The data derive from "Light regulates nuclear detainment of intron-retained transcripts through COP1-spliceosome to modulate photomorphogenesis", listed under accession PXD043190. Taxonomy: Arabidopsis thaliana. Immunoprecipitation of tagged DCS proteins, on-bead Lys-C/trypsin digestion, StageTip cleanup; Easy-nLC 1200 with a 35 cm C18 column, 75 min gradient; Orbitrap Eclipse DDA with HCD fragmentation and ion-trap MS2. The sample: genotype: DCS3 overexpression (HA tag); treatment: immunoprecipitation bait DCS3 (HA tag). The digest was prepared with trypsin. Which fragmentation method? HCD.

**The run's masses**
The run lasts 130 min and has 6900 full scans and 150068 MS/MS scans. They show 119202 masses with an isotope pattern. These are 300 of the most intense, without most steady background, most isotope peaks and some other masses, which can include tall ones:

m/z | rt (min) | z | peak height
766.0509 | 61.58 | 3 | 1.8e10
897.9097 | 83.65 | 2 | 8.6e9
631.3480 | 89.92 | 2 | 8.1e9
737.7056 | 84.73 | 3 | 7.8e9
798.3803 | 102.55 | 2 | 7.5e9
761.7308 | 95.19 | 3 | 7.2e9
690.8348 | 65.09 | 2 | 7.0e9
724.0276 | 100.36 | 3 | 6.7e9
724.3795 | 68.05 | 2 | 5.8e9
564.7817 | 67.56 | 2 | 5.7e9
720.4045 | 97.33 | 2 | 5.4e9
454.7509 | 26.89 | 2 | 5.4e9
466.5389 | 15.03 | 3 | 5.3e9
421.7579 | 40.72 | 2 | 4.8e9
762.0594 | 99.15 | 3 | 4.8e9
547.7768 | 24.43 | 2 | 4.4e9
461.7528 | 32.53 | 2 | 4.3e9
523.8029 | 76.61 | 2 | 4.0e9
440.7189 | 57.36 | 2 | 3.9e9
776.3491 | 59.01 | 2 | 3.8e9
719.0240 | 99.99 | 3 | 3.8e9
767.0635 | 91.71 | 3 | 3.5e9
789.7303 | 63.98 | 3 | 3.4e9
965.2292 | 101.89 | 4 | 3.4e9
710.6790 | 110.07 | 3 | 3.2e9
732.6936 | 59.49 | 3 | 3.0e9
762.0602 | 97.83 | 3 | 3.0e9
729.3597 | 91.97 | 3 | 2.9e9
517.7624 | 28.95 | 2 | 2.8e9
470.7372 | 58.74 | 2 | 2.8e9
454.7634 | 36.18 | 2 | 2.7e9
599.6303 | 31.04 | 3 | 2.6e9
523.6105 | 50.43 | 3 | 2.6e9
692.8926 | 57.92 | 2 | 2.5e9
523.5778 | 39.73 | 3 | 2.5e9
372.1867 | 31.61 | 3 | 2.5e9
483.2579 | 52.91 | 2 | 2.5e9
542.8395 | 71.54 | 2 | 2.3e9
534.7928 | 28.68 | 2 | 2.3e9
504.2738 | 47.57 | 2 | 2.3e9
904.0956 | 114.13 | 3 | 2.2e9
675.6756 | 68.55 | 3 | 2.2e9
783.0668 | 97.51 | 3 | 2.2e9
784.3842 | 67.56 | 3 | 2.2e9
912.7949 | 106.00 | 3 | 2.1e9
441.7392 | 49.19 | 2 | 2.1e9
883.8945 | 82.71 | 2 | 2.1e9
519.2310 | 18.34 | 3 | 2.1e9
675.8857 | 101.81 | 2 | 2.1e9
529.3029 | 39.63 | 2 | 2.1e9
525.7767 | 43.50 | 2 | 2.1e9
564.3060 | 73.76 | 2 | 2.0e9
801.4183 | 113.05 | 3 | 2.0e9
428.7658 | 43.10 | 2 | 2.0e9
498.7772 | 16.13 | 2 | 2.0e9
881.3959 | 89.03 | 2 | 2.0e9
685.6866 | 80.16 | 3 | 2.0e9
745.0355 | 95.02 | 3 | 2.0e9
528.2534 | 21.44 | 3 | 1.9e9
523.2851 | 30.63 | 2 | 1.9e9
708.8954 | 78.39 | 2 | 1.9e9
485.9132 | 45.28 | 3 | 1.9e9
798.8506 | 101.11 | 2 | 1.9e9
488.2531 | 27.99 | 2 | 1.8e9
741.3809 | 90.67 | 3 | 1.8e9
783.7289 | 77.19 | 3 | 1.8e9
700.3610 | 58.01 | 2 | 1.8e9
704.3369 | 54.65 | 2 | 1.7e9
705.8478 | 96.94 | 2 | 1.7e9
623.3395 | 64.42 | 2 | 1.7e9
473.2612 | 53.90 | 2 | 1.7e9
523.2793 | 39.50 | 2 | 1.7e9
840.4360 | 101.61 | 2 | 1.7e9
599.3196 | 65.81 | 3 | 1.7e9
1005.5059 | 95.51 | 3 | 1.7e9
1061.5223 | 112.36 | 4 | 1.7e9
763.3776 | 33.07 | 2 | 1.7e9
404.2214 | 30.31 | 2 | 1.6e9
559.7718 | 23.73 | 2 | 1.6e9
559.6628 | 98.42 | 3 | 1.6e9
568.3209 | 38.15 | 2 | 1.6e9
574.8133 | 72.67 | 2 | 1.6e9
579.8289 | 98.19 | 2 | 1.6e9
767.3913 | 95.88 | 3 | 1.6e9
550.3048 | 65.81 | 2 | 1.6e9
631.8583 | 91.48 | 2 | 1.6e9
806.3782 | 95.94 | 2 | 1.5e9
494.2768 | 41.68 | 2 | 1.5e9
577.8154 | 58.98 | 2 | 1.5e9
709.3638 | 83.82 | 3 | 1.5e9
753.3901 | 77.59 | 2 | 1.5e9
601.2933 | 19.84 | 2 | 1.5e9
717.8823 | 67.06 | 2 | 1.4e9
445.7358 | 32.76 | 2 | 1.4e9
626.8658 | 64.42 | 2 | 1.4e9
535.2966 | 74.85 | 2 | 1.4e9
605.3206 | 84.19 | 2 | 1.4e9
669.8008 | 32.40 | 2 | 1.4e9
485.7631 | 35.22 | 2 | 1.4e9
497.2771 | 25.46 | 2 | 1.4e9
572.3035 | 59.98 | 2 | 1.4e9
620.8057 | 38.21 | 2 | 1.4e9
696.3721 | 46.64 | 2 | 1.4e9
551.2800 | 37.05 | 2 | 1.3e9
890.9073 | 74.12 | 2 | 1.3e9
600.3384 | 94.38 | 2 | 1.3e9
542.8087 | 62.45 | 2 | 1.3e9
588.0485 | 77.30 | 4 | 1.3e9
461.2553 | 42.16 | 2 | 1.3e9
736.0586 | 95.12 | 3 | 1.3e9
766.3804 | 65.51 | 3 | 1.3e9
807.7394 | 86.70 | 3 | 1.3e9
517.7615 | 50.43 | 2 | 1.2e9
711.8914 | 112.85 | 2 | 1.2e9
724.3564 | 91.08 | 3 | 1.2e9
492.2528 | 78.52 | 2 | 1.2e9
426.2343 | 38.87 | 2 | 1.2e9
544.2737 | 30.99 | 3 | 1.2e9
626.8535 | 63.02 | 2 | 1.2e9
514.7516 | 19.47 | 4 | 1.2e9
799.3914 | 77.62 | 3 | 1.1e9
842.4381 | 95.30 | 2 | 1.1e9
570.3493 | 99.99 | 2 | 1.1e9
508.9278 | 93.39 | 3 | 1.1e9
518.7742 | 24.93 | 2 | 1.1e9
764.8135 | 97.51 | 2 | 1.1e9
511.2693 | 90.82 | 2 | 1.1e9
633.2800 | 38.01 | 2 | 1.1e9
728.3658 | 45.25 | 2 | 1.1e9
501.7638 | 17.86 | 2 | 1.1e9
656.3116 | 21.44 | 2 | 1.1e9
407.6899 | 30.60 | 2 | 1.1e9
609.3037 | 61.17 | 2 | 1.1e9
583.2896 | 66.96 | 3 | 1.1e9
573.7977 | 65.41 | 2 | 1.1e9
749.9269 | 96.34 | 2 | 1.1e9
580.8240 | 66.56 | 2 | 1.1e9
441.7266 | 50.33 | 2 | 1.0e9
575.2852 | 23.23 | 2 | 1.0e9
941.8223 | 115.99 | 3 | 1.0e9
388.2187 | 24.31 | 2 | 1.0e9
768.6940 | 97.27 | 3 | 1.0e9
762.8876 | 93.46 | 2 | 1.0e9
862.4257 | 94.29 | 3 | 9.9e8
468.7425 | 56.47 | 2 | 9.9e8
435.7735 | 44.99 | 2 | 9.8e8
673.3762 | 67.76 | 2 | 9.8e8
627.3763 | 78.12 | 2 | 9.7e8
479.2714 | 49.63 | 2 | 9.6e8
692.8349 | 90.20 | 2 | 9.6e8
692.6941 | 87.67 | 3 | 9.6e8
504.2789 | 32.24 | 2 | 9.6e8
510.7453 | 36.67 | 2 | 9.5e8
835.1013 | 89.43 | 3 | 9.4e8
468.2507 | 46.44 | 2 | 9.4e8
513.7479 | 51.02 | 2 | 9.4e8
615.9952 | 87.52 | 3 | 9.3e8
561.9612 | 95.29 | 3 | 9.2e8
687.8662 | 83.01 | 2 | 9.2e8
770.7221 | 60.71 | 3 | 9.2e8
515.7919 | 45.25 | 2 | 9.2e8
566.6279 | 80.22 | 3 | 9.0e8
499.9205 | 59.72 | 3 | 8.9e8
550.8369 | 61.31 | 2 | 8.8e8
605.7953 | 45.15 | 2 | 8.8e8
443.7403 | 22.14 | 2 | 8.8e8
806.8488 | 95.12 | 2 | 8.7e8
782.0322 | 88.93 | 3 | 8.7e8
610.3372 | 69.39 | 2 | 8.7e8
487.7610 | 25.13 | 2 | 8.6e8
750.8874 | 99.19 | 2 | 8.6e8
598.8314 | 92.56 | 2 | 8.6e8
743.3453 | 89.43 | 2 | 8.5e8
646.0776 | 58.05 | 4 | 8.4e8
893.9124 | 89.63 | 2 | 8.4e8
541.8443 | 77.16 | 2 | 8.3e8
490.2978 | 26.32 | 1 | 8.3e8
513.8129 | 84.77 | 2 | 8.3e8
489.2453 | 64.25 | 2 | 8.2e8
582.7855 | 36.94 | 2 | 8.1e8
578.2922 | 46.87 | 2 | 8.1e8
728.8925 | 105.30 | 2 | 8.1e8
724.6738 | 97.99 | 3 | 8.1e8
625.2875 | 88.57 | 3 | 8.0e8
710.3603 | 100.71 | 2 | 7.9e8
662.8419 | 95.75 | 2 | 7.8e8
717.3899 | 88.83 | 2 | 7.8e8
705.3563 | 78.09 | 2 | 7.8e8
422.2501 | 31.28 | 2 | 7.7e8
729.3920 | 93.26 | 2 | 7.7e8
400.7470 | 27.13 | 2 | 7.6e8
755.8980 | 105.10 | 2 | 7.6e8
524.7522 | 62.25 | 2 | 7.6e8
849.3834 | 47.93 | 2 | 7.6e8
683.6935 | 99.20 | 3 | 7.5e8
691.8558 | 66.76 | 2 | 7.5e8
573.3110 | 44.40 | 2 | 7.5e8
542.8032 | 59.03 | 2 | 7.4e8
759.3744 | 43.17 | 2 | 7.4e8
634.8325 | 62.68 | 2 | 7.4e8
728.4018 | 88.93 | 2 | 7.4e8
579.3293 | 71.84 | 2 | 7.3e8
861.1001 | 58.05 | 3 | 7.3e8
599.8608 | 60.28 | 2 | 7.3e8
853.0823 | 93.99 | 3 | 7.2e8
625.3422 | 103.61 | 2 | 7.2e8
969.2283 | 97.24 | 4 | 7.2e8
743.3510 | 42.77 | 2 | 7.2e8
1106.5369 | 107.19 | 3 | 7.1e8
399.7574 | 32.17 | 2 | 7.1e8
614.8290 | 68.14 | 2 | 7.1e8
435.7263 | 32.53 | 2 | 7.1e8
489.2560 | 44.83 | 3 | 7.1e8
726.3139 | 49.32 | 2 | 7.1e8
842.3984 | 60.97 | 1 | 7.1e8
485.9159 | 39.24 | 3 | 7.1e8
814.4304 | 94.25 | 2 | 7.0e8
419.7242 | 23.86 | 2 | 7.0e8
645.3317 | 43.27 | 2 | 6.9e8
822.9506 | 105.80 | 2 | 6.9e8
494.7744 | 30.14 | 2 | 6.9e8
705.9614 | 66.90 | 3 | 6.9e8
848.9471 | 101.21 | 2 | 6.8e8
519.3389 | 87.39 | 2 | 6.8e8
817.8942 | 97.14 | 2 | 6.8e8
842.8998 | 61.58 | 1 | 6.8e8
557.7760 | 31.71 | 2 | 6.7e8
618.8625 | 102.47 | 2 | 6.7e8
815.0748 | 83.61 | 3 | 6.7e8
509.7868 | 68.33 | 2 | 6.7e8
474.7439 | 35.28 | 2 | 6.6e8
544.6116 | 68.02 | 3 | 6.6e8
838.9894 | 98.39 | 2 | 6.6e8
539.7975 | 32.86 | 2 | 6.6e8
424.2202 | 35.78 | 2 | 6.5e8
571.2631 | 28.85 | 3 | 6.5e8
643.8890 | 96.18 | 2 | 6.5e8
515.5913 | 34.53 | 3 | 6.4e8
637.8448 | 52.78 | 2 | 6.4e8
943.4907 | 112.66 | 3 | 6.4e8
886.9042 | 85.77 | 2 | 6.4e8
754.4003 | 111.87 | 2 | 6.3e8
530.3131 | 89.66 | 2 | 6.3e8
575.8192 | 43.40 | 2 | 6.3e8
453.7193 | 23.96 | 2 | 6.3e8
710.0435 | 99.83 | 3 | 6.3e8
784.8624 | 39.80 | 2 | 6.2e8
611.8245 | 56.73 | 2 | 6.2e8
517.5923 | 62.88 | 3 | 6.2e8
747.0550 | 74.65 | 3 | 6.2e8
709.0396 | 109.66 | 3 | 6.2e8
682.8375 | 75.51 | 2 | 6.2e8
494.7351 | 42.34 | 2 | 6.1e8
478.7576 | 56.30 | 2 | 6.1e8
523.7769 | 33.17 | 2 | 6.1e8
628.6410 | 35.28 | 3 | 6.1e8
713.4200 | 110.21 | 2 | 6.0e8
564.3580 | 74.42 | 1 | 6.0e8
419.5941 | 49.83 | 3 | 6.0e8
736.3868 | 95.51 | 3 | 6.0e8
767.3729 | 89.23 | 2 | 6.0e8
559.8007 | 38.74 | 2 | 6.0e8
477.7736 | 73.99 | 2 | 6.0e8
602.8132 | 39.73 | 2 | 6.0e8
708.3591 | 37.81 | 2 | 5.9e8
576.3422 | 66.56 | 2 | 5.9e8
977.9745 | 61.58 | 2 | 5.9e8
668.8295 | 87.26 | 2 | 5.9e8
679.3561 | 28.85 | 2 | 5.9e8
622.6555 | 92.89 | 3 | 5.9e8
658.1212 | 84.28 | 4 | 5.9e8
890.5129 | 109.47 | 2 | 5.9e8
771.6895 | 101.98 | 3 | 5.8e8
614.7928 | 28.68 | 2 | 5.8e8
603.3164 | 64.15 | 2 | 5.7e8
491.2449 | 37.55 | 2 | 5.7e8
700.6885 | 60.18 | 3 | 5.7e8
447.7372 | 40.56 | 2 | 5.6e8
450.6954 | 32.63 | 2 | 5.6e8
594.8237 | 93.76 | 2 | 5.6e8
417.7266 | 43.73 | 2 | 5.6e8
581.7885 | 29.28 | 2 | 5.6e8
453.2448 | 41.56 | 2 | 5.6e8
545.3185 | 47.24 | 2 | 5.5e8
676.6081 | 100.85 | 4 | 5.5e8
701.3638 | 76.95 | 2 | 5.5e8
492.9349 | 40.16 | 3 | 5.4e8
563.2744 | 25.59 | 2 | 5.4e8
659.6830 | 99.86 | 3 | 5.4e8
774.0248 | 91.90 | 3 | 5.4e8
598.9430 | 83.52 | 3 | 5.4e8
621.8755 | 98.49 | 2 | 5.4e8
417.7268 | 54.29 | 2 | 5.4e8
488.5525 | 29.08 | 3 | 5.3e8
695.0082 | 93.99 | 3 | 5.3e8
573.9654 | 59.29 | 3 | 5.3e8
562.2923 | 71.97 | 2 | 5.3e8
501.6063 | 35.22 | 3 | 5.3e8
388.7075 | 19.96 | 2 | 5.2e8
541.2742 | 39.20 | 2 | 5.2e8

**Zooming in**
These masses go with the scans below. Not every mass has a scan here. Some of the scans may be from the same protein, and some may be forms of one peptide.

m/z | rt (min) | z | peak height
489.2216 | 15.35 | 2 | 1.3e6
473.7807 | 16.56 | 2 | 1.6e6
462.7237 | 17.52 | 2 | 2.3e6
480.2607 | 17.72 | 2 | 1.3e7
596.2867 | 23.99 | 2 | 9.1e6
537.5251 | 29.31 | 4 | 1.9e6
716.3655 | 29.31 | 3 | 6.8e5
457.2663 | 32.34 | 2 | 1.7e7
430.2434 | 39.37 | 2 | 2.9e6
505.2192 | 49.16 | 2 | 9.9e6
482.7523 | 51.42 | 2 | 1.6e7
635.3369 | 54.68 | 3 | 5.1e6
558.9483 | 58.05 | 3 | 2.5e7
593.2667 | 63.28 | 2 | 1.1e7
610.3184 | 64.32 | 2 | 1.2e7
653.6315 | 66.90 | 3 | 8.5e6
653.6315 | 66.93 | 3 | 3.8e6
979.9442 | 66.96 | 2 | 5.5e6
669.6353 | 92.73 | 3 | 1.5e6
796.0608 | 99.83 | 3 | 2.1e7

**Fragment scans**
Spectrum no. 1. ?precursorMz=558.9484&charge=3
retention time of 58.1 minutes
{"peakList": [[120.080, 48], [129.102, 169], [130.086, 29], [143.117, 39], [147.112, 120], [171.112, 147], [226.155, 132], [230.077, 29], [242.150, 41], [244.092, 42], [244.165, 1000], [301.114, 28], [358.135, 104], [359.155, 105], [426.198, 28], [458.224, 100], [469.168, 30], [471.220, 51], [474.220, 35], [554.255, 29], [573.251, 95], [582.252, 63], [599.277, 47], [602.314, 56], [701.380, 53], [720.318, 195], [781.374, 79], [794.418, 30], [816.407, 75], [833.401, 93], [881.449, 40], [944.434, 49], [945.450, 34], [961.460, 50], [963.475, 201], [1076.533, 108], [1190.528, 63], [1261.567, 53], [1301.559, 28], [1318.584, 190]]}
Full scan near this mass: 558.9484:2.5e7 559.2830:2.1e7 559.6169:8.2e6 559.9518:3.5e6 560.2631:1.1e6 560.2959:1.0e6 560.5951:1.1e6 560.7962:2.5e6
Best match: IGANDQIFDVKDDPK
Certainty: 0.99
Lower-ranked matches: n/a
Protein: Stomatal closure-related actin-binding protein 1 (SCAB1, O48791)
What each peak is: 120.080 is Imm-F; 129.102 is y1-18; 130.086 is y1-17; 143.117 is a2; 147.112 is y1; 171.112 is b2; 226.155 is y2-18; 230.077 is internal ND; 242.150 is b3; 244.092 is internal DQ; 244.165 is y2; 301.114 is internal AND; 358.135 is internal NDQ; 359.155 is internal KDD; 458.224 is internal DVKD; 471.220 is b5; 474.220 is y4; 582.252 is b6-17; 599.277 is b6; 602.314 is y5; 701.380 is y6; 781.374 is y14^2; 816.407 is y7; 963.475 is y8

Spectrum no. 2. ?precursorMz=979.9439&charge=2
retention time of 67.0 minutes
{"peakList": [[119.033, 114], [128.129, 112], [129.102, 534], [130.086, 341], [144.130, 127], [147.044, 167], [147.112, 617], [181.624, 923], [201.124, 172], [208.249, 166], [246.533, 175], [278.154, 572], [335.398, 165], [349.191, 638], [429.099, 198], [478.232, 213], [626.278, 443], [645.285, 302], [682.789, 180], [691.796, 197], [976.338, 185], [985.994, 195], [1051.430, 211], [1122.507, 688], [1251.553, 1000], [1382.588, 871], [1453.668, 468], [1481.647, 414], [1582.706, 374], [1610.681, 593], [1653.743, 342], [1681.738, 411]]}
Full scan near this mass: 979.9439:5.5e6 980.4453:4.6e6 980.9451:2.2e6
Best match: LSEQTERYDEMVEAMK
Certainty: 0.99
Lower-ranked matches: n/a
Protein: 14-3-3-like protein GF14 epsilon (GRF10, P48347)
What each peak is: 129.102 is y1-18; 130.086 is y1-17; 147.112 is y1; 201.124 is b2; 278.154 is y2; 349.191 is y3; 478.232 is y4; 626.278 is b10^2; 682.789 is b11-18^2; 691.796 is b11^2; 1122.507 is b9; 1251.553 is b10; 1382.588 is b11; 1453.668 is a12; 1481.647 is b12; 1582.706 is a13; 1610.681 is b13; 1653.743 is a14; 1681.738 is b14

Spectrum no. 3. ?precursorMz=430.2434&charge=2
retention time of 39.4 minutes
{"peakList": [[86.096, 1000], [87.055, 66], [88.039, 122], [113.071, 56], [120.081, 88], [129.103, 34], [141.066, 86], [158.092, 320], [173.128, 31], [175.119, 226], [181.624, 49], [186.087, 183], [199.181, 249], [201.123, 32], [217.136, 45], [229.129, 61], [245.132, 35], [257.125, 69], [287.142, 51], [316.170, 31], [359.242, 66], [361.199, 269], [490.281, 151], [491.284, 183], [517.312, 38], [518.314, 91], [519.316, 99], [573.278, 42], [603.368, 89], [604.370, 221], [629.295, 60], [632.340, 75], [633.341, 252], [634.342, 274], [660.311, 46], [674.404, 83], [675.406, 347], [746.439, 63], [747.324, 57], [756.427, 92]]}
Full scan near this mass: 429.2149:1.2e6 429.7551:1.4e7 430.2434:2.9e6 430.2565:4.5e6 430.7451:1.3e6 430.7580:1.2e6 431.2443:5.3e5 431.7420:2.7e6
Best match: NAAIMLAR
Certainty: 0.99
Lower-ranked matches: n/a
Protein: Stomatal closure-related actin-binding protein 1 (SCAB1, O48791)
What each peak is: 86.096 is Imm-L/I; 87.055 is a1; 158.092 is a2; 175.119 is y1; 186.087 is b2; 217.136 is internal IM-28; 229.129 is a3; 245.132 is internal IM; 257.125 is b3; 316.170 is internal AIM; 359.242 is y3; 490.281 is y4; 603.368 is y5; 674.404 is y6

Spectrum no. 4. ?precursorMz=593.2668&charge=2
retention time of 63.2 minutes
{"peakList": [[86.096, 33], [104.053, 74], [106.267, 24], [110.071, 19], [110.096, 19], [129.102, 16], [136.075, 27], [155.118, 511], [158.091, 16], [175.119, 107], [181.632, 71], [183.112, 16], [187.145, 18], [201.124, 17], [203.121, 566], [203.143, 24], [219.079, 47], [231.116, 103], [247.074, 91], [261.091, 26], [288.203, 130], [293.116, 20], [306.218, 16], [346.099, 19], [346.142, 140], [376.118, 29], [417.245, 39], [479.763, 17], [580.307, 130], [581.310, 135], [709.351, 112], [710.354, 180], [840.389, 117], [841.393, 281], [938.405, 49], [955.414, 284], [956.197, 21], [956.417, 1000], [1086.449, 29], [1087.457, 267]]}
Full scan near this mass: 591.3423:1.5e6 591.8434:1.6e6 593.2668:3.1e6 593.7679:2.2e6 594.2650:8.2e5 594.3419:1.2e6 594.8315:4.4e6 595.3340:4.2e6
Best match: VMDMEYELR
Certainty: 0.99
Lower-ranked matches: n/a
Protein: Stomatal closure-related actin-binding protein 1 (SCAB1, O48791)
What each peak is: 86.096 is Imm-L/I; 104.053 is Imm-M; 136.075 is Imm-Y; 158.091 is y1-17; 175.119 is y1; 203.121 is a2; 219.079 is internal MD-28; 231.116 is b2; 247.074 is internal MD; 261.091 is internal ME; 288.203 is y2; 346.142 is b3; 376.118 is internal DME; 417.245 is y3; 580.307 is y4; 709.351 is y5; 840.389 is y6; 955.414 is y7; 1086.449 is y8

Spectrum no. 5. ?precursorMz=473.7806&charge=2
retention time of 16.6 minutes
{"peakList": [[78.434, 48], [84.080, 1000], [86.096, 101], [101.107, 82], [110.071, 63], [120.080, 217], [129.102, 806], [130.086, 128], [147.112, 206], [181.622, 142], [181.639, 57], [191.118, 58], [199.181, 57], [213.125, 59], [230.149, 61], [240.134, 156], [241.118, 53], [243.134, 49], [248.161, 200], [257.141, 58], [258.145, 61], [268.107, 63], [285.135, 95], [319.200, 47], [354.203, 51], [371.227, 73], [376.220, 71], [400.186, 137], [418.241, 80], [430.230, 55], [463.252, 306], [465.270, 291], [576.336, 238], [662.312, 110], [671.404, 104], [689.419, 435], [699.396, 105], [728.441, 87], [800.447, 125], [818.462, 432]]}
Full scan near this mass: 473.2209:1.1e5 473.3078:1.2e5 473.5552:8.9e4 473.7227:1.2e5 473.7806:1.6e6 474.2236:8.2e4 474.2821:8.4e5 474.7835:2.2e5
Best match: KELISGATK
Certainty: 0.99
Lower-ranked matches: n/a
Protein: Stomatal closure-related actin-binding protein 1 (SCAB1, O48791)
What each peak is: 84.080 is Imm-K-17; 86.096 is Imm-L/I; 101.107 is a1; 129.102 is y1-18; 130.086 is y1-17; 147.112 is y1; 230.149 is a2; 240.134 is b2-18; 241.118 is b2-17; 243.134 is internal EL; 248.161 is y2; 258.145 is b2; 319.200 is y3; 354.203 is b3-17; 371.227 is b3; 376.220 is y4; 463.252 is y5; 465.270 is precursor-17^2; 576.336 is y6; 671.404 is y7-18; 689.419 is y7; 699.396 is b7; 800.447 is b8; 818.462 is y8

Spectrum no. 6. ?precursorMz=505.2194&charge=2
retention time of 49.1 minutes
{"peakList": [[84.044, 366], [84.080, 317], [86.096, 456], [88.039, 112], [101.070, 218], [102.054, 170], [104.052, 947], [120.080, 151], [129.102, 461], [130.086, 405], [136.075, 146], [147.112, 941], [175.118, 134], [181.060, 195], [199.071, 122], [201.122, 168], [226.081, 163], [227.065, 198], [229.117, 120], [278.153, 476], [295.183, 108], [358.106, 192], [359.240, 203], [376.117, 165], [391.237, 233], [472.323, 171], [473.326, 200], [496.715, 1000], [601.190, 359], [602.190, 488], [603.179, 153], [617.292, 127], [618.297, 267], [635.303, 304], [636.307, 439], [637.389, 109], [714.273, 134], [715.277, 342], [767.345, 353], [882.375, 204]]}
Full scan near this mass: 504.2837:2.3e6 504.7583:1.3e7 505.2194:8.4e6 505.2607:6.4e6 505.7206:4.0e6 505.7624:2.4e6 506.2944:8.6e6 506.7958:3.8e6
Best match: QDMEDLMK
Certainty: 0.98
Lower-ranked matches: n/a
Protein: Stomatal closure-related actin-binding protein 1 (SCAB1, O48791)
What each peak is: 84.044 is Imm-E-18; 84.080 is Imm-K-17; 86.096 is Imm-L/I; 88.039 is Imm-D; 101.070 is a1; 102.054 is Imm-E; 104.052 is Imm-M; 129.102 is y1-18; 130.086 is y1-17; 147.112 is y1; 201.122 is internal DL-28; 226.081 is b2-18; 227.065 is b2-17; 229.117 is internal DL; 278.153 is y2; 358.106 is b3-17; 376.117 is internal DME; 391.237 is y3; 496.715 is precursor-17^2; 601.190 is b5-18; 617.292 is y5-18; 635.303 is y5; 714.273 is b6-18

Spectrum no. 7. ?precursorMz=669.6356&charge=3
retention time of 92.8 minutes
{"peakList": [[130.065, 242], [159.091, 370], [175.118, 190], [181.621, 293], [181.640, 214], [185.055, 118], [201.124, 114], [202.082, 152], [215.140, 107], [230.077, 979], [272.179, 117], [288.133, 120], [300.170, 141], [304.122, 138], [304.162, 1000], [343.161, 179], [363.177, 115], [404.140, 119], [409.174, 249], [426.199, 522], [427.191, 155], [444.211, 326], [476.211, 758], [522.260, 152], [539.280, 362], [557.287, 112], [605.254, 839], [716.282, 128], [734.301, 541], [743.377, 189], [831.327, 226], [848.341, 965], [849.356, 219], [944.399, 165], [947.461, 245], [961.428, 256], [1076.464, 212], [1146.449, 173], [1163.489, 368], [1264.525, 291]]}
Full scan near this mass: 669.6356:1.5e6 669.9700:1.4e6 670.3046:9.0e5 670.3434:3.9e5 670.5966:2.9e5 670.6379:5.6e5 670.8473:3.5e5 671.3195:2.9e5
Best match: DNLTLWTSDLNEEGDER
Certainty: 0.99
Lower-ranked matches: n/a
Protein: 14-3-3-like protein GF14 epsilon (GRF10, P48347)
What each peak is: 159.091 is Imm-W; 175.118 is y1; 202.082 is a2; 215.140 is internal LT; 230.077 is b2; 272.179 is internal LW-28; 288.133 is internal WT; 300.170 is internal LW; 304.162 is y2; 343.161 is b3; 426.199 is b4-18; 444.211 is b4; 476.211 is y4; 539.280 is b5-18; 557.287 is b5; 605.254 is y5; 716.282 is y6-18; 734.301 is y6; 743.377 is b6; 831.327 is y7-17; 848.341 is y7; 944.399 is y8-17; 961.428 is y8; 1076.464 is y9; 1146.449 is y10-17; 1163.489 is y10; 1264.525 is y11

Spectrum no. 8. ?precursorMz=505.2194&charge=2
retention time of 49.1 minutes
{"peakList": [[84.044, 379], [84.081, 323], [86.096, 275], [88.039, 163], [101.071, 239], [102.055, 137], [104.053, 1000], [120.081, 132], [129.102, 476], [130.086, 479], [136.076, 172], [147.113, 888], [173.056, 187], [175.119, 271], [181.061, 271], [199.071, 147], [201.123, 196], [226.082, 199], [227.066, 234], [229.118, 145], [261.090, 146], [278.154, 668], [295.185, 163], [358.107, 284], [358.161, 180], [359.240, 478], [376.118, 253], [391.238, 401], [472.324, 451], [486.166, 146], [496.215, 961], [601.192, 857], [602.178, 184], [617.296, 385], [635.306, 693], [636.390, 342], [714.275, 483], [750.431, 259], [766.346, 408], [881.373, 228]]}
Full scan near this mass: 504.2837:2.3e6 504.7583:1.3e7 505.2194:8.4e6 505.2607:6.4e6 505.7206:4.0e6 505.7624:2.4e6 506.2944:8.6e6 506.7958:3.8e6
Same precursor as scan 6 and at about the same time. Shared peaks include scan 6's y1, y2, y3 and y5.
Best match: QDMEDLMK
Certainty: 0.99
Lower-ranked matches: n/a
Protein: Stomatal closure-related actin-binding protein 1 (SCAB1, O48791)
What each peak is: 84.044 is Imm-E-18; 84.081 is Imm-K-17; 86.096 is Imm-L/I; 88.039 is Imm-D; 101.071 is a1; 102.055 is Imm-E; 104.053 is Imm-M; 129.102 is y1-18; 130.086 is y1-17; 147.113 is y1; 201.123 is internal DL-28; 226.082 is b2-18; 227.066 is b2-17; 229.118 is internal DL; 261.090 is internal ME; 278.154 is y2; 358.107 is b3-17; 358.161 is internal EDL; 376.118 is internal DME; 391.238 is y3; 486.166 is b4-18; 496.215 is precursor-18^2; 601.192 is b5-18; 602.178 is b5-17; 617.296 is y5-18; 635.306 is y5; 714.275 is b6-18; 766.346 is y6; 881.373 is y7

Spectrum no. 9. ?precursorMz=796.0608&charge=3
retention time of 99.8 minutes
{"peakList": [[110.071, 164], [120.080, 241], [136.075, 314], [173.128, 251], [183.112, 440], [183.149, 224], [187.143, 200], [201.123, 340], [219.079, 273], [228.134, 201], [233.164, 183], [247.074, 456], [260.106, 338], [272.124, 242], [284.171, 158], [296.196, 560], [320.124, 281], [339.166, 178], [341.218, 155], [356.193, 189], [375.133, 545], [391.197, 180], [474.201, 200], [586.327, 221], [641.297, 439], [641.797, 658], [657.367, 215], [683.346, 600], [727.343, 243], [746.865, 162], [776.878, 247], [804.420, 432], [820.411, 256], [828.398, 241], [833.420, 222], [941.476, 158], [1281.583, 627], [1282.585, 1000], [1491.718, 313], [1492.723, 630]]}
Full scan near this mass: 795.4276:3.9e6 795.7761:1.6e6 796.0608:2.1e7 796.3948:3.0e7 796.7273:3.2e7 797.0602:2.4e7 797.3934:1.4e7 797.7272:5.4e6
Best match: VTLFGDVYPLPEEQQEWAHK
Certainty: 0.60
Lower-ranked matches: other, probability 0.40
Protein: hypothetical protein (AT9943_LOCUS3624, A0A7G2DZW6), if the peptide is right
What each peak is: 110.071 is Imm-H; 120.080 is Imm-F; 136.075 is Imm-Y; 173.128 is a2; 183.112 is b2-18; 201.123 is b2; 272.124 is internal GDV; 284.171 is y2; 296.196 is b3-18; 320.124 is internal FGD; 641.297 is y10^2; 641.797 is y10^2 iso1; 1281.583 is y10; 1491.718 is y12

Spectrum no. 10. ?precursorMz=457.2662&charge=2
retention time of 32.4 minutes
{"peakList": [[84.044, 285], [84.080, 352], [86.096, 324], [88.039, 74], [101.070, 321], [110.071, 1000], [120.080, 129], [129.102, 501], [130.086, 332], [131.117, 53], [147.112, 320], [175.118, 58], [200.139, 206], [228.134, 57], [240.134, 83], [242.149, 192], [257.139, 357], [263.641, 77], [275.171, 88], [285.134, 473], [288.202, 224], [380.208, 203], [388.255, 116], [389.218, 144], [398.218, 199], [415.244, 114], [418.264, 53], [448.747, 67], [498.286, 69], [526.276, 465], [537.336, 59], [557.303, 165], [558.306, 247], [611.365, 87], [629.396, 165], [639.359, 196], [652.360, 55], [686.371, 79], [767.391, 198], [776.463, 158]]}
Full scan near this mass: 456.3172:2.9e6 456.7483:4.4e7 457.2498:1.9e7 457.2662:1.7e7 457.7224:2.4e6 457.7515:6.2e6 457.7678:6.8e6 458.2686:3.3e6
Best match: HFLQLQK
Certainty: 0.99
Lower-ranked matches: n/a
Protein: Stomatal closure-related actin-binding protein 1 (SCAB1, O48791)
What each peak is: 84.044 is Imm-Q-17; 84.080 is Imm-K-17; 86.096 is Imm-L/I; 101.070 is Imm-Q; 110.071 is Imm-H; 120.080 is Imm-F; 129.102 is y1-18; 130.086 is y1-17; 147.112 is y1; 242.149 is internal LQ; 257.139 is a2; 263.641 is b4^2; 275.171 is y2; 285.134 is b2; 380.208 is b3-18; 388.255 is y3; 389.218 is internal FLQ; 398.218 is b3; 448.747 is precursor-17^2; 526.276 is b4; 611.365 is a5; 629.396 is y5; 639.359 is b5; 776.463 is y6

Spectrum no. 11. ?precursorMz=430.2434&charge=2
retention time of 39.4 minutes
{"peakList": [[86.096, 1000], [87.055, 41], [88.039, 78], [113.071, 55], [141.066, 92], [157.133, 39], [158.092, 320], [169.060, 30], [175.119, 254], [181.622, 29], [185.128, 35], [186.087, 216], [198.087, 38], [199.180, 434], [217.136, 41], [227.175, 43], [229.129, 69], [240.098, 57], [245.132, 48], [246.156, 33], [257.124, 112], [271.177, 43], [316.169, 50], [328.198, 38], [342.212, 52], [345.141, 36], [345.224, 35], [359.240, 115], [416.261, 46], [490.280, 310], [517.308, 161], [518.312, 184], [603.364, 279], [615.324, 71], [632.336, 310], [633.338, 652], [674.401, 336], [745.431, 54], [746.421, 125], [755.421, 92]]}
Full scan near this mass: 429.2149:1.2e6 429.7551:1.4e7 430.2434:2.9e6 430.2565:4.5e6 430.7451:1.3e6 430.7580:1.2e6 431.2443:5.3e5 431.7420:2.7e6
The same precursor as scan 3 and at about the same time. Shared peaks include scan 3's b2, b3, y1, y3, y4, y5 and y6.
Best match: NAAIMLAR
Certainty: 0.99
Lower-ranked matches: n/a
Protein: Stomatal closure-related actin-binding protein 1 (SCAB1, O48791)
What each peak is: 86.096 is Imm-L/I; 87.055 is a1; 157.133 is internal AI-28; 158.092 is a2; 169.060 is b2-17; 175.119 is y1; 185.128 is internal AI; 186.087 is b2; 217.136 is internal IM-28; 229.129 is a3; 240.098 is b3-17; 245.132 is internal IM; 246.156 is y2; 257.124 is b3; 316.169 is internal AIM; 342.212 is y3-17; 359.240 is y3; 490.280 is y4; 603.364 is y5; 674.401 is y6; 745.431 is y7
Probably mixed in: LIDTAGIR, charge 2, m/z 429.76; its peaks: 227.175 is b2; 345.224 is y3; 416.261 is y4; 517.308 is y5; 632.336 is y6

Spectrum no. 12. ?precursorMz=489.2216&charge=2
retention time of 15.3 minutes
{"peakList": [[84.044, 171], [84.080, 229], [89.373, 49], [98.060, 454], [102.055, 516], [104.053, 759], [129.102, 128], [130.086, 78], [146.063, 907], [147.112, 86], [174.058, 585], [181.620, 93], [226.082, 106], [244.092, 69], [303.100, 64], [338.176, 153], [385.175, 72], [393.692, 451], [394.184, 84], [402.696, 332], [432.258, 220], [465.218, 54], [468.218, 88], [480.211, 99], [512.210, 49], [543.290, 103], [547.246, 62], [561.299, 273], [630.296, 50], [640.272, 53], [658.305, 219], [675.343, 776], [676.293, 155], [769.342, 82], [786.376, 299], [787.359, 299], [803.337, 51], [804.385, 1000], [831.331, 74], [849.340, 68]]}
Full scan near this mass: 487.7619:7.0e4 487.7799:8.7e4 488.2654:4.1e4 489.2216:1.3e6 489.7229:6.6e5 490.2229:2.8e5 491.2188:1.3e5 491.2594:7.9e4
Best match: [+42.0106]-MENEREK
Certainty: 0.98
Lower-ranked matches: n/a
Protein: 14-3-3-like protein GF14 epsilon (GRF10, P48347)
What each peak is: 84.044 is Imm-E-18; 84.080 is Imm-K-17; 102.055 is Imm-E; 104.053 is Imm-M; 129.102 is y1-18; 130.086 is y1-17; 146.063 is a1; 147.112 is y1; 174.058 is b1; 226.082 is internal EN-18; 244.092 is internal EN; 303.100 is b2; 338.176 is y5^2; 393.692 is y6-18^2; 394.184 is y6-17^2; 402.696 is y6^2; 432.258 is y3; 543.290 is y4-18; 561.299 is y4; 675.343 is y5; 786.376 is y6-18; 787.359 is y6-17; 803.337 is a6; 804.385 is y6; 831.331 is b6

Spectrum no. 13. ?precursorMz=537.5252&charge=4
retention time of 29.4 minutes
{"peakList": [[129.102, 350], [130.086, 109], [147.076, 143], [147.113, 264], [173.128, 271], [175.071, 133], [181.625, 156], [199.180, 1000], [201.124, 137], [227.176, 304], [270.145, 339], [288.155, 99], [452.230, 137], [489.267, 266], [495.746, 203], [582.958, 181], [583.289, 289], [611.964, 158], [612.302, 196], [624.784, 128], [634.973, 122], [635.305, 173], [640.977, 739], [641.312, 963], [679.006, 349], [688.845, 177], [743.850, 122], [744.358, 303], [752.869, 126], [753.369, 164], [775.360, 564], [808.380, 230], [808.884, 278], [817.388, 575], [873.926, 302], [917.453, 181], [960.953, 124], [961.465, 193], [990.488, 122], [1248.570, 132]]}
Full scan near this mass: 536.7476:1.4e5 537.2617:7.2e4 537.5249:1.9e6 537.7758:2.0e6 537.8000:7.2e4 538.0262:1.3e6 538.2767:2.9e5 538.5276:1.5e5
Best match: ILSSIEQKEESKGNDENVK
Certainty: 0.99
Lower-ranked matches: n/a
Protein: 14-3-3-like protein GF14 epsilon (GRF10, P48347)
What each peak is: 129.102 is y1-18; 130.086 is y1-17; 147.076 is internal SS-28; 147.113 is y1; 173.128 is internal LS-28; 175.071 is internal SS; 199.180 is a2; 201.124 is internal LS; 227.176 is b2; 270.145 is internal LSS-18; 288.155 is internal LSS; 452.230 is y8^2; 489.267 is y4; 495.746 is y9^2; 582.958 is y15^3; 583.289 is y15^3 iso1; 611.964 is y16^3; 612.302 is y16^3 iso1; 624.784 is y11^2; 640.977 is y17^3; 641.312 is y17^3 iso1; 688.845 is y12^2; 743.850 is y13-18^2; 744.358 is y13-17^2; 752.869 is y13^2; 753.369 is y13^2 iso1; 775.360 is y7; 808.380 is y14-18^2; 808.884 is y14-17^2; 817.388 is y14^2; 873.926 is y15^2; 917.453 is y16^2; 960.953 is y17^2; 990.488 is y9; 1248.570 is y11

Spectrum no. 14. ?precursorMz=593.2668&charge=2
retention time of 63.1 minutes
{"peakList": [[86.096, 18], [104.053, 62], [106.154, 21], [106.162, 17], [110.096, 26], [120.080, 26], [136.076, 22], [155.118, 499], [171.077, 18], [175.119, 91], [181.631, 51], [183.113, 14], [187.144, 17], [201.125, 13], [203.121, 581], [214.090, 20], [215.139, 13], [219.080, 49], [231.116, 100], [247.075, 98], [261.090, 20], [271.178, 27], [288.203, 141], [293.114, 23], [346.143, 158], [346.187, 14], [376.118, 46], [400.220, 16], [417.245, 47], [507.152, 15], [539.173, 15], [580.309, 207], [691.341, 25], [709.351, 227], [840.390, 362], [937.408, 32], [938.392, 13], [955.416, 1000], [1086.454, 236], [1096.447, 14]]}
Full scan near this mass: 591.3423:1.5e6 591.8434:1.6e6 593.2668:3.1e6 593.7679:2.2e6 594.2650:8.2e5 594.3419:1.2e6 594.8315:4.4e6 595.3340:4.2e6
The same precursor as scan 4 and at about the same time. Shared peaks include that scan's y1, y2, y3, y4, y5, y6, y7 and y8.
Best match: VMDMEYELR
Certainty: 0.99
Lower-ranked matches: n/a
Protein: Stomatal closure-related actin-binding protein 1 (SCAB1, O48791)
What each peak is: 86.096 is Imm-L/I; 104.053 is Imm-M; 136.076 is Imm-Y; 175.119 is y1; 203.121 is a2; 219.080 is internal MD-28; 231.116 is b2; 247.075 is internal MD; 261.090 is internal ME; 271.178 is y2-17; 288.203 is y2; 293.114 is internal EY; 346.143 is b3; 376.118 is internal DME; 400.220 is y3-17; 417.245 is y3; 580.309 is y4; 691.341 is y5-18; 709.351 is y5; 840.390 is y6; 937.408 is y7-18; 938.392 is y7-17; 955.416 is y7; 1086.454 is y8

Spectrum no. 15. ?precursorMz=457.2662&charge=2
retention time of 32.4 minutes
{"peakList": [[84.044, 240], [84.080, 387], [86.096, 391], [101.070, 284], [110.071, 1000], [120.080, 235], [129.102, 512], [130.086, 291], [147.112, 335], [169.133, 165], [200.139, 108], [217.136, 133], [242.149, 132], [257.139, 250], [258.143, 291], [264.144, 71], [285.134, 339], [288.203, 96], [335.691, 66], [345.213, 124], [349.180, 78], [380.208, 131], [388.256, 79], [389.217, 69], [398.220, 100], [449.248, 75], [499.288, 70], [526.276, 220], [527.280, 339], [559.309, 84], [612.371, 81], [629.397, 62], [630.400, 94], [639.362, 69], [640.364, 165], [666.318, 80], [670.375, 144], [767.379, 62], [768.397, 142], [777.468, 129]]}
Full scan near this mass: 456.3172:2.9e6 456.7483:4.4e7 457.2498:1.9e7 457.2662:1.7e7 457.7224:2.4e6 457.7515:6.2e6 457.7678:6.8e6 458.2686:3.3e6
The same precursor as scan 10 and at about the same time. Recurring here: scan 10's b2, b3, b4, b5, y1, y3 and y5.
Best match: HFLQLQK
Certainty: 0.99
Lower-ranked matches: n/a
Protein: Stomatal closure-related actin-binding protein 1 (SCAB1, O48791)
What each peak is: 84.044 is Imm-Q-17; 84.080 is Imm-K-17; 86.096 is Imm-L/I; 101.070 is Imm-Q; 110.071 is Imm-H; 120.080 is Imm-F; 129.102 is y1-18; 130.086 is y1-17; 147.112 is y1; 242.149 is internal LQ; 257.139 is a2; 258.143 is y2-17; 285.134 is b2; 380.208 is b3-18; 388.256 is y3; 389.217 is internal FLQ; 398.220 is b3; 499.288 is y4-17; 526.276 is b4; 612.371 is y5-17; 629.397 is y5; 639.362 is b5

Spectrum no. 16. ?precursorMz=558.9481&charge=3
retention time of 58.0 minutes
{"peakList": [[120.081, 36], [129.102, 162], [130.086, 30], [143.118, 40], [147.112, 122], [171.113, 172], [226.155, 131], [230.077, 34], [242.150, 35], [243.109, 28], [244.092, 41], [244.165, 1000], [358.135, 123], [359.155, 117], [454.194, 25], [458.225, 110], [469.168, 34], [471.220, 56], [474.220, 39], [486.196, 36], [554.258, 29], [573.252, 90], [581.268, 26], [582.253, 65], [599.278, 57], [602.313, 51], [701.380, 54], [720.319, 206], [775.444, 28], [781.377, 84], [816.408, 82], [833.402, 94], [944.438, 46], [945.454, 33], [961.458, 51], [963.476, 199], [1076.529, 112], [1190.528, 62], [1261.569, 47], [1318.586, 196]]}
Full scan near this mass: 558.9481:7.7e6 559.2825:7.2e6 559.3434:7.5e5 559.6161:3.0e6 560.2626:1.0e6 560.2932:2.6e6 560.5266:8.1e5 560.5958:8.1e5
The same precursor as scan 1 and at about the same time. Shared peaks include that scan's y1, y2, y4, y5, y6, y7, y8 and y14^2.
Best match: IGANDQIFDVKDDPK
Certainty: 0.99
Lower-ranked matches: n/a
Protein: Stomatal closure-related actin-binding protein 1 (SCAB1, O48791)
What each peak is: 120.081 is Imm-F; 129.102 is y1-18; 130.086 is y1-17; 143.118 is a2; 147.112 is y1; 171.113 is b2; 226.155 is y2-18; 230.077 is internal ND; 242.150 is b3; 243.109 is internal GAN; 244.092 is internal DQ; 244.165 is y2; 358.135 is internal NDQ; 359.155 is internal KDD; 454.194 is b5-17; 458.225 is internal DVKD; 471.220 is b5; 474.220 is y4; 581.268 is b6-18; 582.253 is b6-17; 599.278 is b6; 602.313 is y5; 701.380 is y6; 781.377 is y14^2; 816.408 is y7; 963.476 is y8

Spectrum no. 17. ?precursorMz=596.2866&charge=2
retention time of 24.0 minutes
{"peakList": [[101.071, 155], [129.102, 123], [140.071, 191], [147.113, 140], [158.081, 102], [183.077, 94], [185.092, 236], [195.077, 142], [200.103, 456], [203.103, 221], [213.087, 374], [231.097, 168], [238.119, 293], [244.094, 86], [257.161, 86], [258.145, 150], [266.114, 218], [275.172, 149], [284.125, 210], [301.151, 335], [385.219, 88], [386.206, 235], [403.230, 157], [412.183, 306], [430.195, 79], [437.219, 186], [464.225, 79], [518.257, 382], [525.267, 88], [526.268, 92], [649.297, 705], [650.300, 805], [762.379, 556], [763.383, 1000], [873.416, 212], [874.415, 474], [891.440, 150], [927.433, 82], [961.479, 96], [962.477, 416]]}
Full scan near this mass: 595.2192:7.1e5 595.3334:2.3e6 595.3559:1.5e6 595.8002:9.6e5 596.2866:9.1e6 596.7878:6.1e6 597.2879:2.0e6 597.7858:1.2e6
Best match: ETAQLMDQQK
Certainty: 0.99
Lower-ranked matches: n/a
Protein: Stomatal closure-related actin-binding protein 1 (SCAB1, O48791)
What each peak is: 101.071 is Imm-Q; 129.102 is y1-18; 147.113 is y1; 200.103 is internal AQ; 203.103 is a2; 213.087 is b2-18; 231.097 is b2; 244.094 is internal DQ; 257.161 is y2-18; 258.145 is y2-17; 275.172 is y2; 284.125 is b3-18; 301.151 is internal TAQ; 385.219 is y3-18; 386.206 is y3-17; 403.230 is y3; 412.183 is b4-18; 430.195 is b4; 518.257 is y4; 525.267 is b5-18; 649.297 is y5; 762.379 is y6; 873.416 is y7-17; 961.479 is y8

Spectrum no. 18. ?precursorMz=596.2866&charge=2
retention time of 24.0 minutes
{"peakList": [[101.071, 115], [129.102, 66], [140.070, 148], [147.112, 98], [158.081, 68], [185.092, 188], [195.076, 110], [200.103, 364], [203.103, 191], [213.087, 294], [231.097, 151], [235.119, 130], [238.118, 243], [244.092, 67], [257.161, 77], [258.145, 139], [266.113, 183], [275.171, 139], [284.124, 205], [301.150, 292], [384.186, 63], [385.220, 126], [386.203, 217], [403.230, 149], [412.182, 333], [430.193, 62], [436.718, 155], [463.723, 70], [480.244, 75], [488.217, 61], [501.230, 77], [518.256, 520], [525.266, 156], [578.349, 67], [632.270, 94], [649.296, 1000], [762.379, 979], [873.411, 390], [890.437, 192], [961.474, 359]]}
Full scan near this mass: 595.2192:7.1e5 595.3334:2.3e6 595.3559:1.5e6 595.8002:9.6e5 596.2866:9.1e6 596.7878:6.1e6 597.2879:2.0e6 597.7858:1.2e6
The same precursor as scan 17 and at about the same time. Recurring here: that scan's b4, y1, y2, y3, y4, y5, y6 and y8.
Best match: ETAQLMDQQK
Certainty: 0.99
Lower-ranked matches: n/a
Protein: Stomatal closure-related actin-binding protein 1 (SCAB1, O48791)
What each peak is: 101.071 is Imm-Q; 129.102 is y1-18; 147.112 is y1; 200.103 is internal AQ; 203.103 is a2; 213.087 is b2-18; 231.097 is b2; 244.092 is internal DQ; 257.161 is y2-18; 258.145 is y2-17; 275.171 is y2; 284.124 is b3-18; 301.150 is internal TAQ; 385.220 is y3-18; 386.203 is y3-17; 403.230 is y3; 412.182 is b4-18; 430.193 is b4; 436.718 is y7-18^2; 488.217 is internal QLMD; 501.230 is y4-17; 518.256 is y4; 525.266 is b5-18; 632.270 is y5-17; 649.296 is y5; 762.379 is y6; 873.411 is y7-17; 890.437 is y7; 961.474 is y8

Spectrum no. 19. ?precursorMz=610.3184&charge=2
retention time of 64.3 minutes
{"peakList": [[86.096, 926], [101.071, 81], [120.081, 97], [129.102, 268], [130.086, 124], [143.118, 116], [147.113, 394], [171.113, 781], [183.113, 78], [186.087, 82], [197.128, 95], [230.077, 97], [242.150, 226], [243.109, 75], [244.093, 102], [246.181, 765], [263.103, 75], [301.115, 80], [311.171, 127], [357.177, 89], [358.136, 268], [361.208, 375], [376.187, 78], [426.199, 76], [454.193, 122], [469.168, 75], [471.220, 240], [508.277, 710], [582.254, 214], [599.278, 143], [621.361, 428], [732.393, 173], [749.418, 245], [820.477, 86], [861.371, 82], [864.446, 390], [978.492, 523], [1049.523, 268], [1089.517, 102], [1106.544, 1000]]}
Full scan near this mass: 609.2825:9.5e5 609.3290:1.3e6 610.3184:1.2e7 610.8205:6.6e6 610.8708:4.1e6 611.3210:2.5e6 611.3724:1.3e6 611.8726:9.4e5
Compared with scan 16, the neutral mass is about 455.20 Da lighter. Recurring here: scan 16's b2, b3, b5, b6 and y1. Moved by the same mass: scan 16's y6 to 246.181 (y2 here), y7 to 361.208 (y3 here), y8 to 508.277 (y4 here).
Best match: IGANDQIFDVK
Certainty: 0.99
Lower-ranked matches: n/a
Protein: Stomatal closure-related actin-binding protein 1 (SCAB1, O48791)
What each peak is: 86.096 is Imm-L/I; 101.071 is Imm-Q; 120.081 is Imm-F; 129.102 is y1-18; 130.086 is y1-17; 143.118 is a2; 147.113 is y1; 171.113 is b2; 186.087 is internal AN; 230.077 is internal ND; 242.150 is b3; 243.109 is internal GAN; 244.093 is internal DQ; 246.181 is y2; 263.103 is internal FD; 301.115 is internal AND; 357.177 is internal DQI; 358.136 is internal NDQ; 361.208 is y3; 376.187 is internal IFD; 454.193 is b5-17; 471.220 is b5; 508.277 is y4; 582.254 is b6-17; 599.278 is b6; 621.361 is y5; 732.393 is y6-17; 749.418 is y6; 864.446 is y7; 978.492 is y8; 1049.523 is y9; 1089.517 is y10-17; 1106.544 is y10

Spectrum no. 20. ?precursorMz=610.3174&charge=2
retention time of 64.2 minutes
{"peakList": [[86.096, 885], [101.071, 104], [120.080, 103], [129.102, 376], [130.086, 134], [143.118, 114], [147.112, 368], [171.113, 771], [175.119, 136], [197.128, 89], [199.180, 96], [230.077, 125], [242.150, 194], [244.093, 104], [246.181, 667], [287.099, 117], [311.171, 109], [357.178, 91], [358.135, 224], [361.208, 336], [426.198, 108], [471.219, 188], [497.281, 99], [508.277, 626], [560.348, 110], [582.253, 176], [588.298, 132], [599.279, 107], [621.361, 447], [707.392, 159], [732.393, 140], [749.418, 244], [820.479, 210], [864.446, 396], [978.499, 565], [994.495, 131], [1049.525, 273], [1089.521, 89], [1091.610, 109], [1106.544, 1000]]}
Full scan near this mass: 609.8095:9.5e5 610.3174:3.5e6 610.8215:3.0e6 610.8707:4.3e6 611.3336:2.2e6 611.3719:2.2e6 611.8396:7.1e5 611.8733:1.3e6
Same precursor as scan 19 and at about the same time. Shared peaks include scan 19's y2, y3, y4, y5, y6, y7, y9 and y10.
Best match: IGANDQIFDVK
Certainty: 0.99
Lower-ranked matches: n/a
Protein: Stomatal closure-related actin-binding protein 1 (SCAB1, O48791)
What each peak is: 86.096 is Imm-L/I; 101.071 is Imm-Q; 120.080 is Imm-F; 129.102 is y1-18; 130.086 is y1-17; 143.118 is a2; 147.112 is y1; 171.113 is b2; 230.077 is internal ND; 242.150 is b3; 244.093 is internal DQ; 246.181 is y2; 357.178 is internal DQI; 358.135 is internal NDQ; 361.208 is y3; 471.219 is b5; 508.277 is y4; 582.253 is b6-17; 599.279 is b6; 621.361 is y5; 732.393 is y6-17; 749.418 is y6; 864.446 is y7; 1049.525 is y9; 1089.521 is y10-17; 1106.544 is y10

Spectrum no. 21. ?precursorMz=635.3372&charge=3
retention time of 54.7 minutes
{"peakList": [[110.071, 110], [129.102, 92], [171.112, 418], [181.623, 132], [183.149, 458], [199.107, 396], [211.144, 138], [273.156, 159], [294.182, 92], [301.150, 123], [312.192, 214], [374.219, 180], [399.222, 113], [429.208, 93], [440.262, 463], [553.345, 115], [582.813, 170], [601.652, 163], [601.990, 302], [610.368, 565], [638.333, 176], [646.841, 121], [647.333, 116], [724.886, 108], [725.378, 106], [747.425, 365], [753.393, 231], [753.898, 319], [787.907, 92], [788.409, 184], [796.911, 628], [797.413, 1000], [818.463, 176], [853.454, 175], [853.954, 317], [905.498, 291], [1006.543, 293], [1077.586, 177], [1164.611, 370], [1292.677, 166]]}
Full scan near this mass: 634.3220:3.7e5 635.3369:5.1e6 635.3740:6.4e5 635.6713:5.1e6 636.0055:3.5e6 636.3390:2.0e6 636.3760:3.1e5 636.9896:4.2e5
Best match: TPISGGVQSATSAHGLPRPA
Certainty: 0.99
Lower-ranked matches: n/a
Protein: hypothetical protein (AT9943_LOCUS3624, A0A7G2DZW6)
What each peak is: 110.071 is Imm-H; 171.112 is a2; 183.149 is internal PI-28; 199.107 is b2; 211.144 is internal PI; 294.182 is b3-18; 301.150 is internal SGGV; 312.192 is b3; 374.219 is y7^2; 399.222 is b4; 440.262 is y4; 553.345 is y5; 582.813 is y12^2; 601.652 is y19^3; 601.990 is y19^3 iso1; 610.368 is y6; 638.333 is y13-17^2; 646.841 is y13^2; 724.886 is y15^2; 747.425 is y7; 753.393 is y16^2; 753.898 is y16^2 iso1; 787.907 is y17-18^2; 796.911 is y17^2; 797.413 is y17^2 iso1; 818.463 is y8; 853.454 is y18^2; 853.954 is y18^2 iso1; 905.498 is y9; 1006.543 is y10; 1077.586 is y11; 1164.611 is y12; 1292.677 is y13

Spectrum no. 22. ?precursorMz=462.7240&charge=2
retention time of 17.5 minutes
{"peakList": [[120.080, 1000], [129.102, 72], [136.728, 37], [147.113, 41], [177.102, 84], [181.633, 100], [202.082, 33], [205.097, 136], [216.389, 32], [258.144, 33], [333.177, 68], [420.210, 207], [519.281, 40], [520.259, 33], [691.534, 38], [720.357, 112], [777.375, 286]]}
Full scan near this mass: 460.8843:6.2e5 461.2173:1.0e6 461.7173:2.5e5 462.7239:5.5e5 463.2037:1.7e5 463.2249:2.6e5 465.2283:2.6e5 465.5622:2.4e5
Best match: FGSNVSGEK
Certainty: 0.99
Lower-ranked matches: n/a
Protein: hypothetical protein (AT9943_LOCUS3624, A0A7G2DZW6)
What each peak is: 120.080 is Imm-F; 129.102 is y1-18; 147.113 is y1; 177.102 is a2; 202.082 is internal SN; 205.097 is b2; 258.144 is y2-18; 333.177 is y3; 420.210 is y4; 519.281 is y5; 720.357 is y7; 777.375 is y8

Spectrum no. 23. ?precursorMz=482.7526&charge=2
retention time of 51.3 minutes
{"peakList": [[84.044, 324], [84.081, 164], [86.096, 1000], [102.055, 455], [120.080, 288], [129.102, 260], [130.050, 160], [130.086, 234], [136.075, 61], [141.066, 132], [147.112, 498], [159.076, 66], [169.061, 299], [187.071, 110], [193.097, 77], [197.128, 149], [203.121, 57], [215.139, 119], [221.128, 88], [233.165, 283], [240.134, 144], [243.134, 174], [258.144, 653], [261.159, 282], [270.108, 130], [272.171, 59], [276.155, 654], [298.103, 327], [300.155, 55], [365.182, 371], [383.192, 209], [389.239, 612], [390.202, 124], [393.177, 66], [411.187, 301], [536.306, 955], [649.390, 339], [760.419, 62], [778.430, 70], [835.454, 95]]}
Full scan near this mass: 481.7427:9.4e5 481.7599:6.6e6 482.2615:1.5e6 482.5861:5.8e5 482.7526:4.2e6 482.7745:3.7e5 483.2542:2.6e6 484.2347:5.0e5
Best match: EGELFIEK
Certainty: 0.99
Lower-ranked matches: n/a
Protein: Stomatal closure-related actin-binding protein 1 (SCAB1, O48791)
What each peak is: 84.044 is Imm-E-18; 84.081 is Imm-K-17; 86.096 is Imm-L/I; 102.055 is a1; 120.080 is Imm-F; 129.102 is y1-18; 130.086 is y1-17; 147.112 is y1; 159.076 is a2; 169.061 is b2-18; 187.071 is b2; 215.139 is internal EL-28; 233.165 is internal LF-28; 243.134 is internal EL; 258.144 is y2-18; 261.159 is internal LF; 276.155 is y2; 298.103 is b3-18; 300.155 is internal GEL; 389.239 is y3; 390.202 is internal ELF; 411.187 is b4-18; 536.306 is y4; 649.390 is y5; 760.419 is y6-18; 778.430 is y6; 835.454 is y7

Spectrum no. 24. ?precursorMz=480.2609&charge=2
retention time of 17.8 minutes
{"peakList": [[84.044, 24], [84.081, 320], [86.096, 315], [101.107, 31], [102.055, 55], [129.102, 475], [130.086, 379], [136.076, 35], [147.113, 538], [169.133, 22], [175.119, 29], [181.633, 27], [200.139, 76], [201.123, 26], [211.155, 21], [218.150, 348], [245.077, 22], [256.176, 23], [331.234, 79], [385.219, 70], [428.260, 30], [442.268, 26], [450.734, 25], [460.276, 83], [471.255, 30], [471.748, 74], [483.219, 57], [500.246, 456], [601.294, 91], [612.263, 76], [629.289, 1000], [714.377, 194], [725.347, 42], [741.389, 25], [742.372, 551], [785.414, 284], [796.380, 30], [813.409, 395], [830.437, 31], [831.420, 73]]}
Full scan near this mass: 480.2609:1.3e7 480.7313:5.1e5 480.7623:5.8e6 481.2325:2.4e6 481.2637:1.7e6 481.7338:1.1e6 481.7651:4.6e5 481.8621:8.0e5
Best match: RVEDELAK
Certainty: 0.99
Lower-ranked matches: n/a
Protein: 14-3-3-like protein GF14 epsilon (GRF10, P48347)
What each peak is: 84.044 is Imm-E-18; 84.081 is Imm-K-17; 86.096 is Imm-L/I; 101.107 is Imm-K; 102.055 is Imm-E; 129.102 is y1-18; 130.086 is y1-17; 147.113 is y1; 200.139 is y2-18; 201.123 is y2-17; 218.150 is y2; 245.077 is internal ED; 256.176 is b2; 331.234 is y3; 385.219 is b3; 442.268 is y4-18; 460.276 is y4; 471.255 is precursor-18^2; 471.748 is precursor-17^2; 483.219 is b4-17; 500.246 is b4; 601.294 is a5; 612.263 is b5-17; 629.289 is b5; 714.377 is a6; 725.347 is b6-17; 742.372 is b6; 785.414 is a7; 796.380 is b7-17; 813.409 is b7

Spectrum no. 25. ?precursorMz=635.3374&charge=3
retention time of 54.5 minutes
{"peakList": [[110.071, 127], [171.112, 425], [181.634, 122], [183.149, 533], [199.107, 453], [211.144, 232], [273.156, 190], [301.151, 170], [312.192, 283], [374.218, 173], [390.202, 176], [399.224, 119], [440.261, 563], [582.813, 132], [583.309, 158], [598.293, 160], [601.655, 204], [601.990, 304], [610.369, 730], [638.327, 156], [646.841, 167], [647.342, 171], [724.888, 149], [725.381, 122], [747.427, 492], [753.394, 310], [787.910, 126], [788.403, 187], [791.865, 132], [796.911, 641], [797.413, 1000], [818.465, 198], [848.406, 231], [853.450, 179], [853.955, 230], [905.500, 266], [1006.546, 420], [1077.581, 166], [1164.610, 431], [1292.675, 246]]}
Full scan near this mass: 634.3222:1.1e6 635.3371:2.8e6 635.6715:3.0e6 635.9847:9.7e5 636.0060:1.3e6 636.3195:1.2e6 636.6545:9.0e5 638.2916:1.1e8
The same precursor as scan 21 and at about the same time. The peaks in common include scan 21's y12^2, y13, y13^2, y15^2, y16^2, y17^2, y18^2 and y19^3.
Best match: TPISGGVQSATSAHGLPRPA
Certainty: 0.99
Lower-ranked matches: n/a
Protein: hypothetical protein (AT9943_LOCUS3624, A0A7G2DZW6)
What each peak is: 110.071 is Imm-H; 171.112 is a2; 183.149 is internal PI-28; 199.107 is b2; 211.144 is internal PI; 301.151 is internal SGGV; 312.192 is b3; 374.218 is y7^2; 399.224 is b4; 440.261 is y4; 582.813 is y12^2; 583.309 is y12^2 iso1; 601.655 is y19^3; 601.990 is y19^3 iso1; 610.369 is y6; 638.327 is y13-17^2; 646.841 is y13^2; 647.342 is y13^2 iso1; 724.888 is y15^2; 747.427 is y7; 753.394 is y16^2; 787.910 is y17-18^2; 788.403 is y17-17^2; 796.911 is y17^2; 797.413 is y17^2 iso1; 818.465 is y8; 853.450 is y18^2; 853.955 is y18^2 iso1; 905.500 is y9; 1006.546 is y10; 1077.581 is y11; 1164.610 is y12; 1292.675 is y13

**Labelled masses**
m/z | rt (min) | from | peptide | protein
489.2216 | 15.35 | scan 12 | [+42.0106]-MENEREK | GRF10
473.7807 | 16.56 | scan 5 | KELISGATK | SCAB1
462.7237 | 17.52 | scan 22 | FGSNVSGEK | hypothetical protein (A0A7G2DZW6)
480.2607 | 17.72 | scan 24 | RVEDELAK | GRF10
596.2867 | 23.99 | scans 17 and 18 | ETAQLMDQQK | SCAB1
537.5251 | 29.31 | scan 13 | ILSSIEQKEESKGNDENVK | GRF10
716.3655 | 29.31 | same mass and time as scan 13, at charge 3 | ILSSIEQKEESKGNDENVK | GRF10
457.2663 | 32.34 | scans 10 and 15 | HFLQLQK | SCAB1
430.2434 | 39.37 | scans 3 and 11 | NAAIMLAR | SCAB1
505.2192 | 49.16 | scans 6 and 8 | QDMEDLMK | SCAB1
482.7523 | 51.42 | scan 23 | EGELFIEK | SCAB1
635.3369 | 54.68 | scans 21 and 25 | TPISGGVQSATSAHGLPRPA | hypothetical protein (A0A7G2DZW6)
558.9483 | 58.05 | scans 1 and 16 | IGANDQIFDVKDDPK | SCAB1
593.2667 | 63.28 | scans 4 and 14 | VMDMEYELR | SCAB1
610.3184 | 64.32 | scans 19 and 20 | IGANDQIFDVK | SCAB1
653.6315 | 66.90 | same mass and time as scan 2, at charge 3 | LSEQTERYDEMVEAMK | GRF10
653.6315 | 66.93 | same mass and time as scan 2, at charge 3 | LSEQTERYDEMVEAMK | GRF10
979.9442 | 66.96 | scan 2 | LSEQTERYDEMVEAMK | GRF10
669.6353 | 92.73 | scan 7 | DNLTLWTSDLNEEGDER | GRF10
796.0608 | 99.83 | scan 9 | VTLFGDVYPLPEEQQEWAHK (uncertain) | hypothetical protein (A0A7G2DZW6), if the peptide is right

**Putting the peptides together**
- Scans 1, 3, 4, 5, 6, 8, 10, 11, 14, 15, 16, 17, 18, 19, 20 and 23: 9 peptides of Stomatal closure-related actin-binding protein 1 (SCAB1, O48791). These scans cover residues 36-50, 61-70, 149-156, 215-222, 239-247, 259-265, 322-330 and 466-473 of its 496 residues.
- Scans 2, 7, 12, 13 and 24: 5 peptides of 14-3-3-like protein GF14 epsilon (GRF10, P48347). These scans cover residues 1-7, 14-29, 63-81, 89-96 and 227-243 of its 254 residues.
- Scans 21, 22 and 25: 2 peptides of hypothetical protein (AT9943_LOCUS3624, A0A7G2DZW6). These scans cover residues 94-102 and 129-148 of its 893 residues. Scan 9 may belong here too.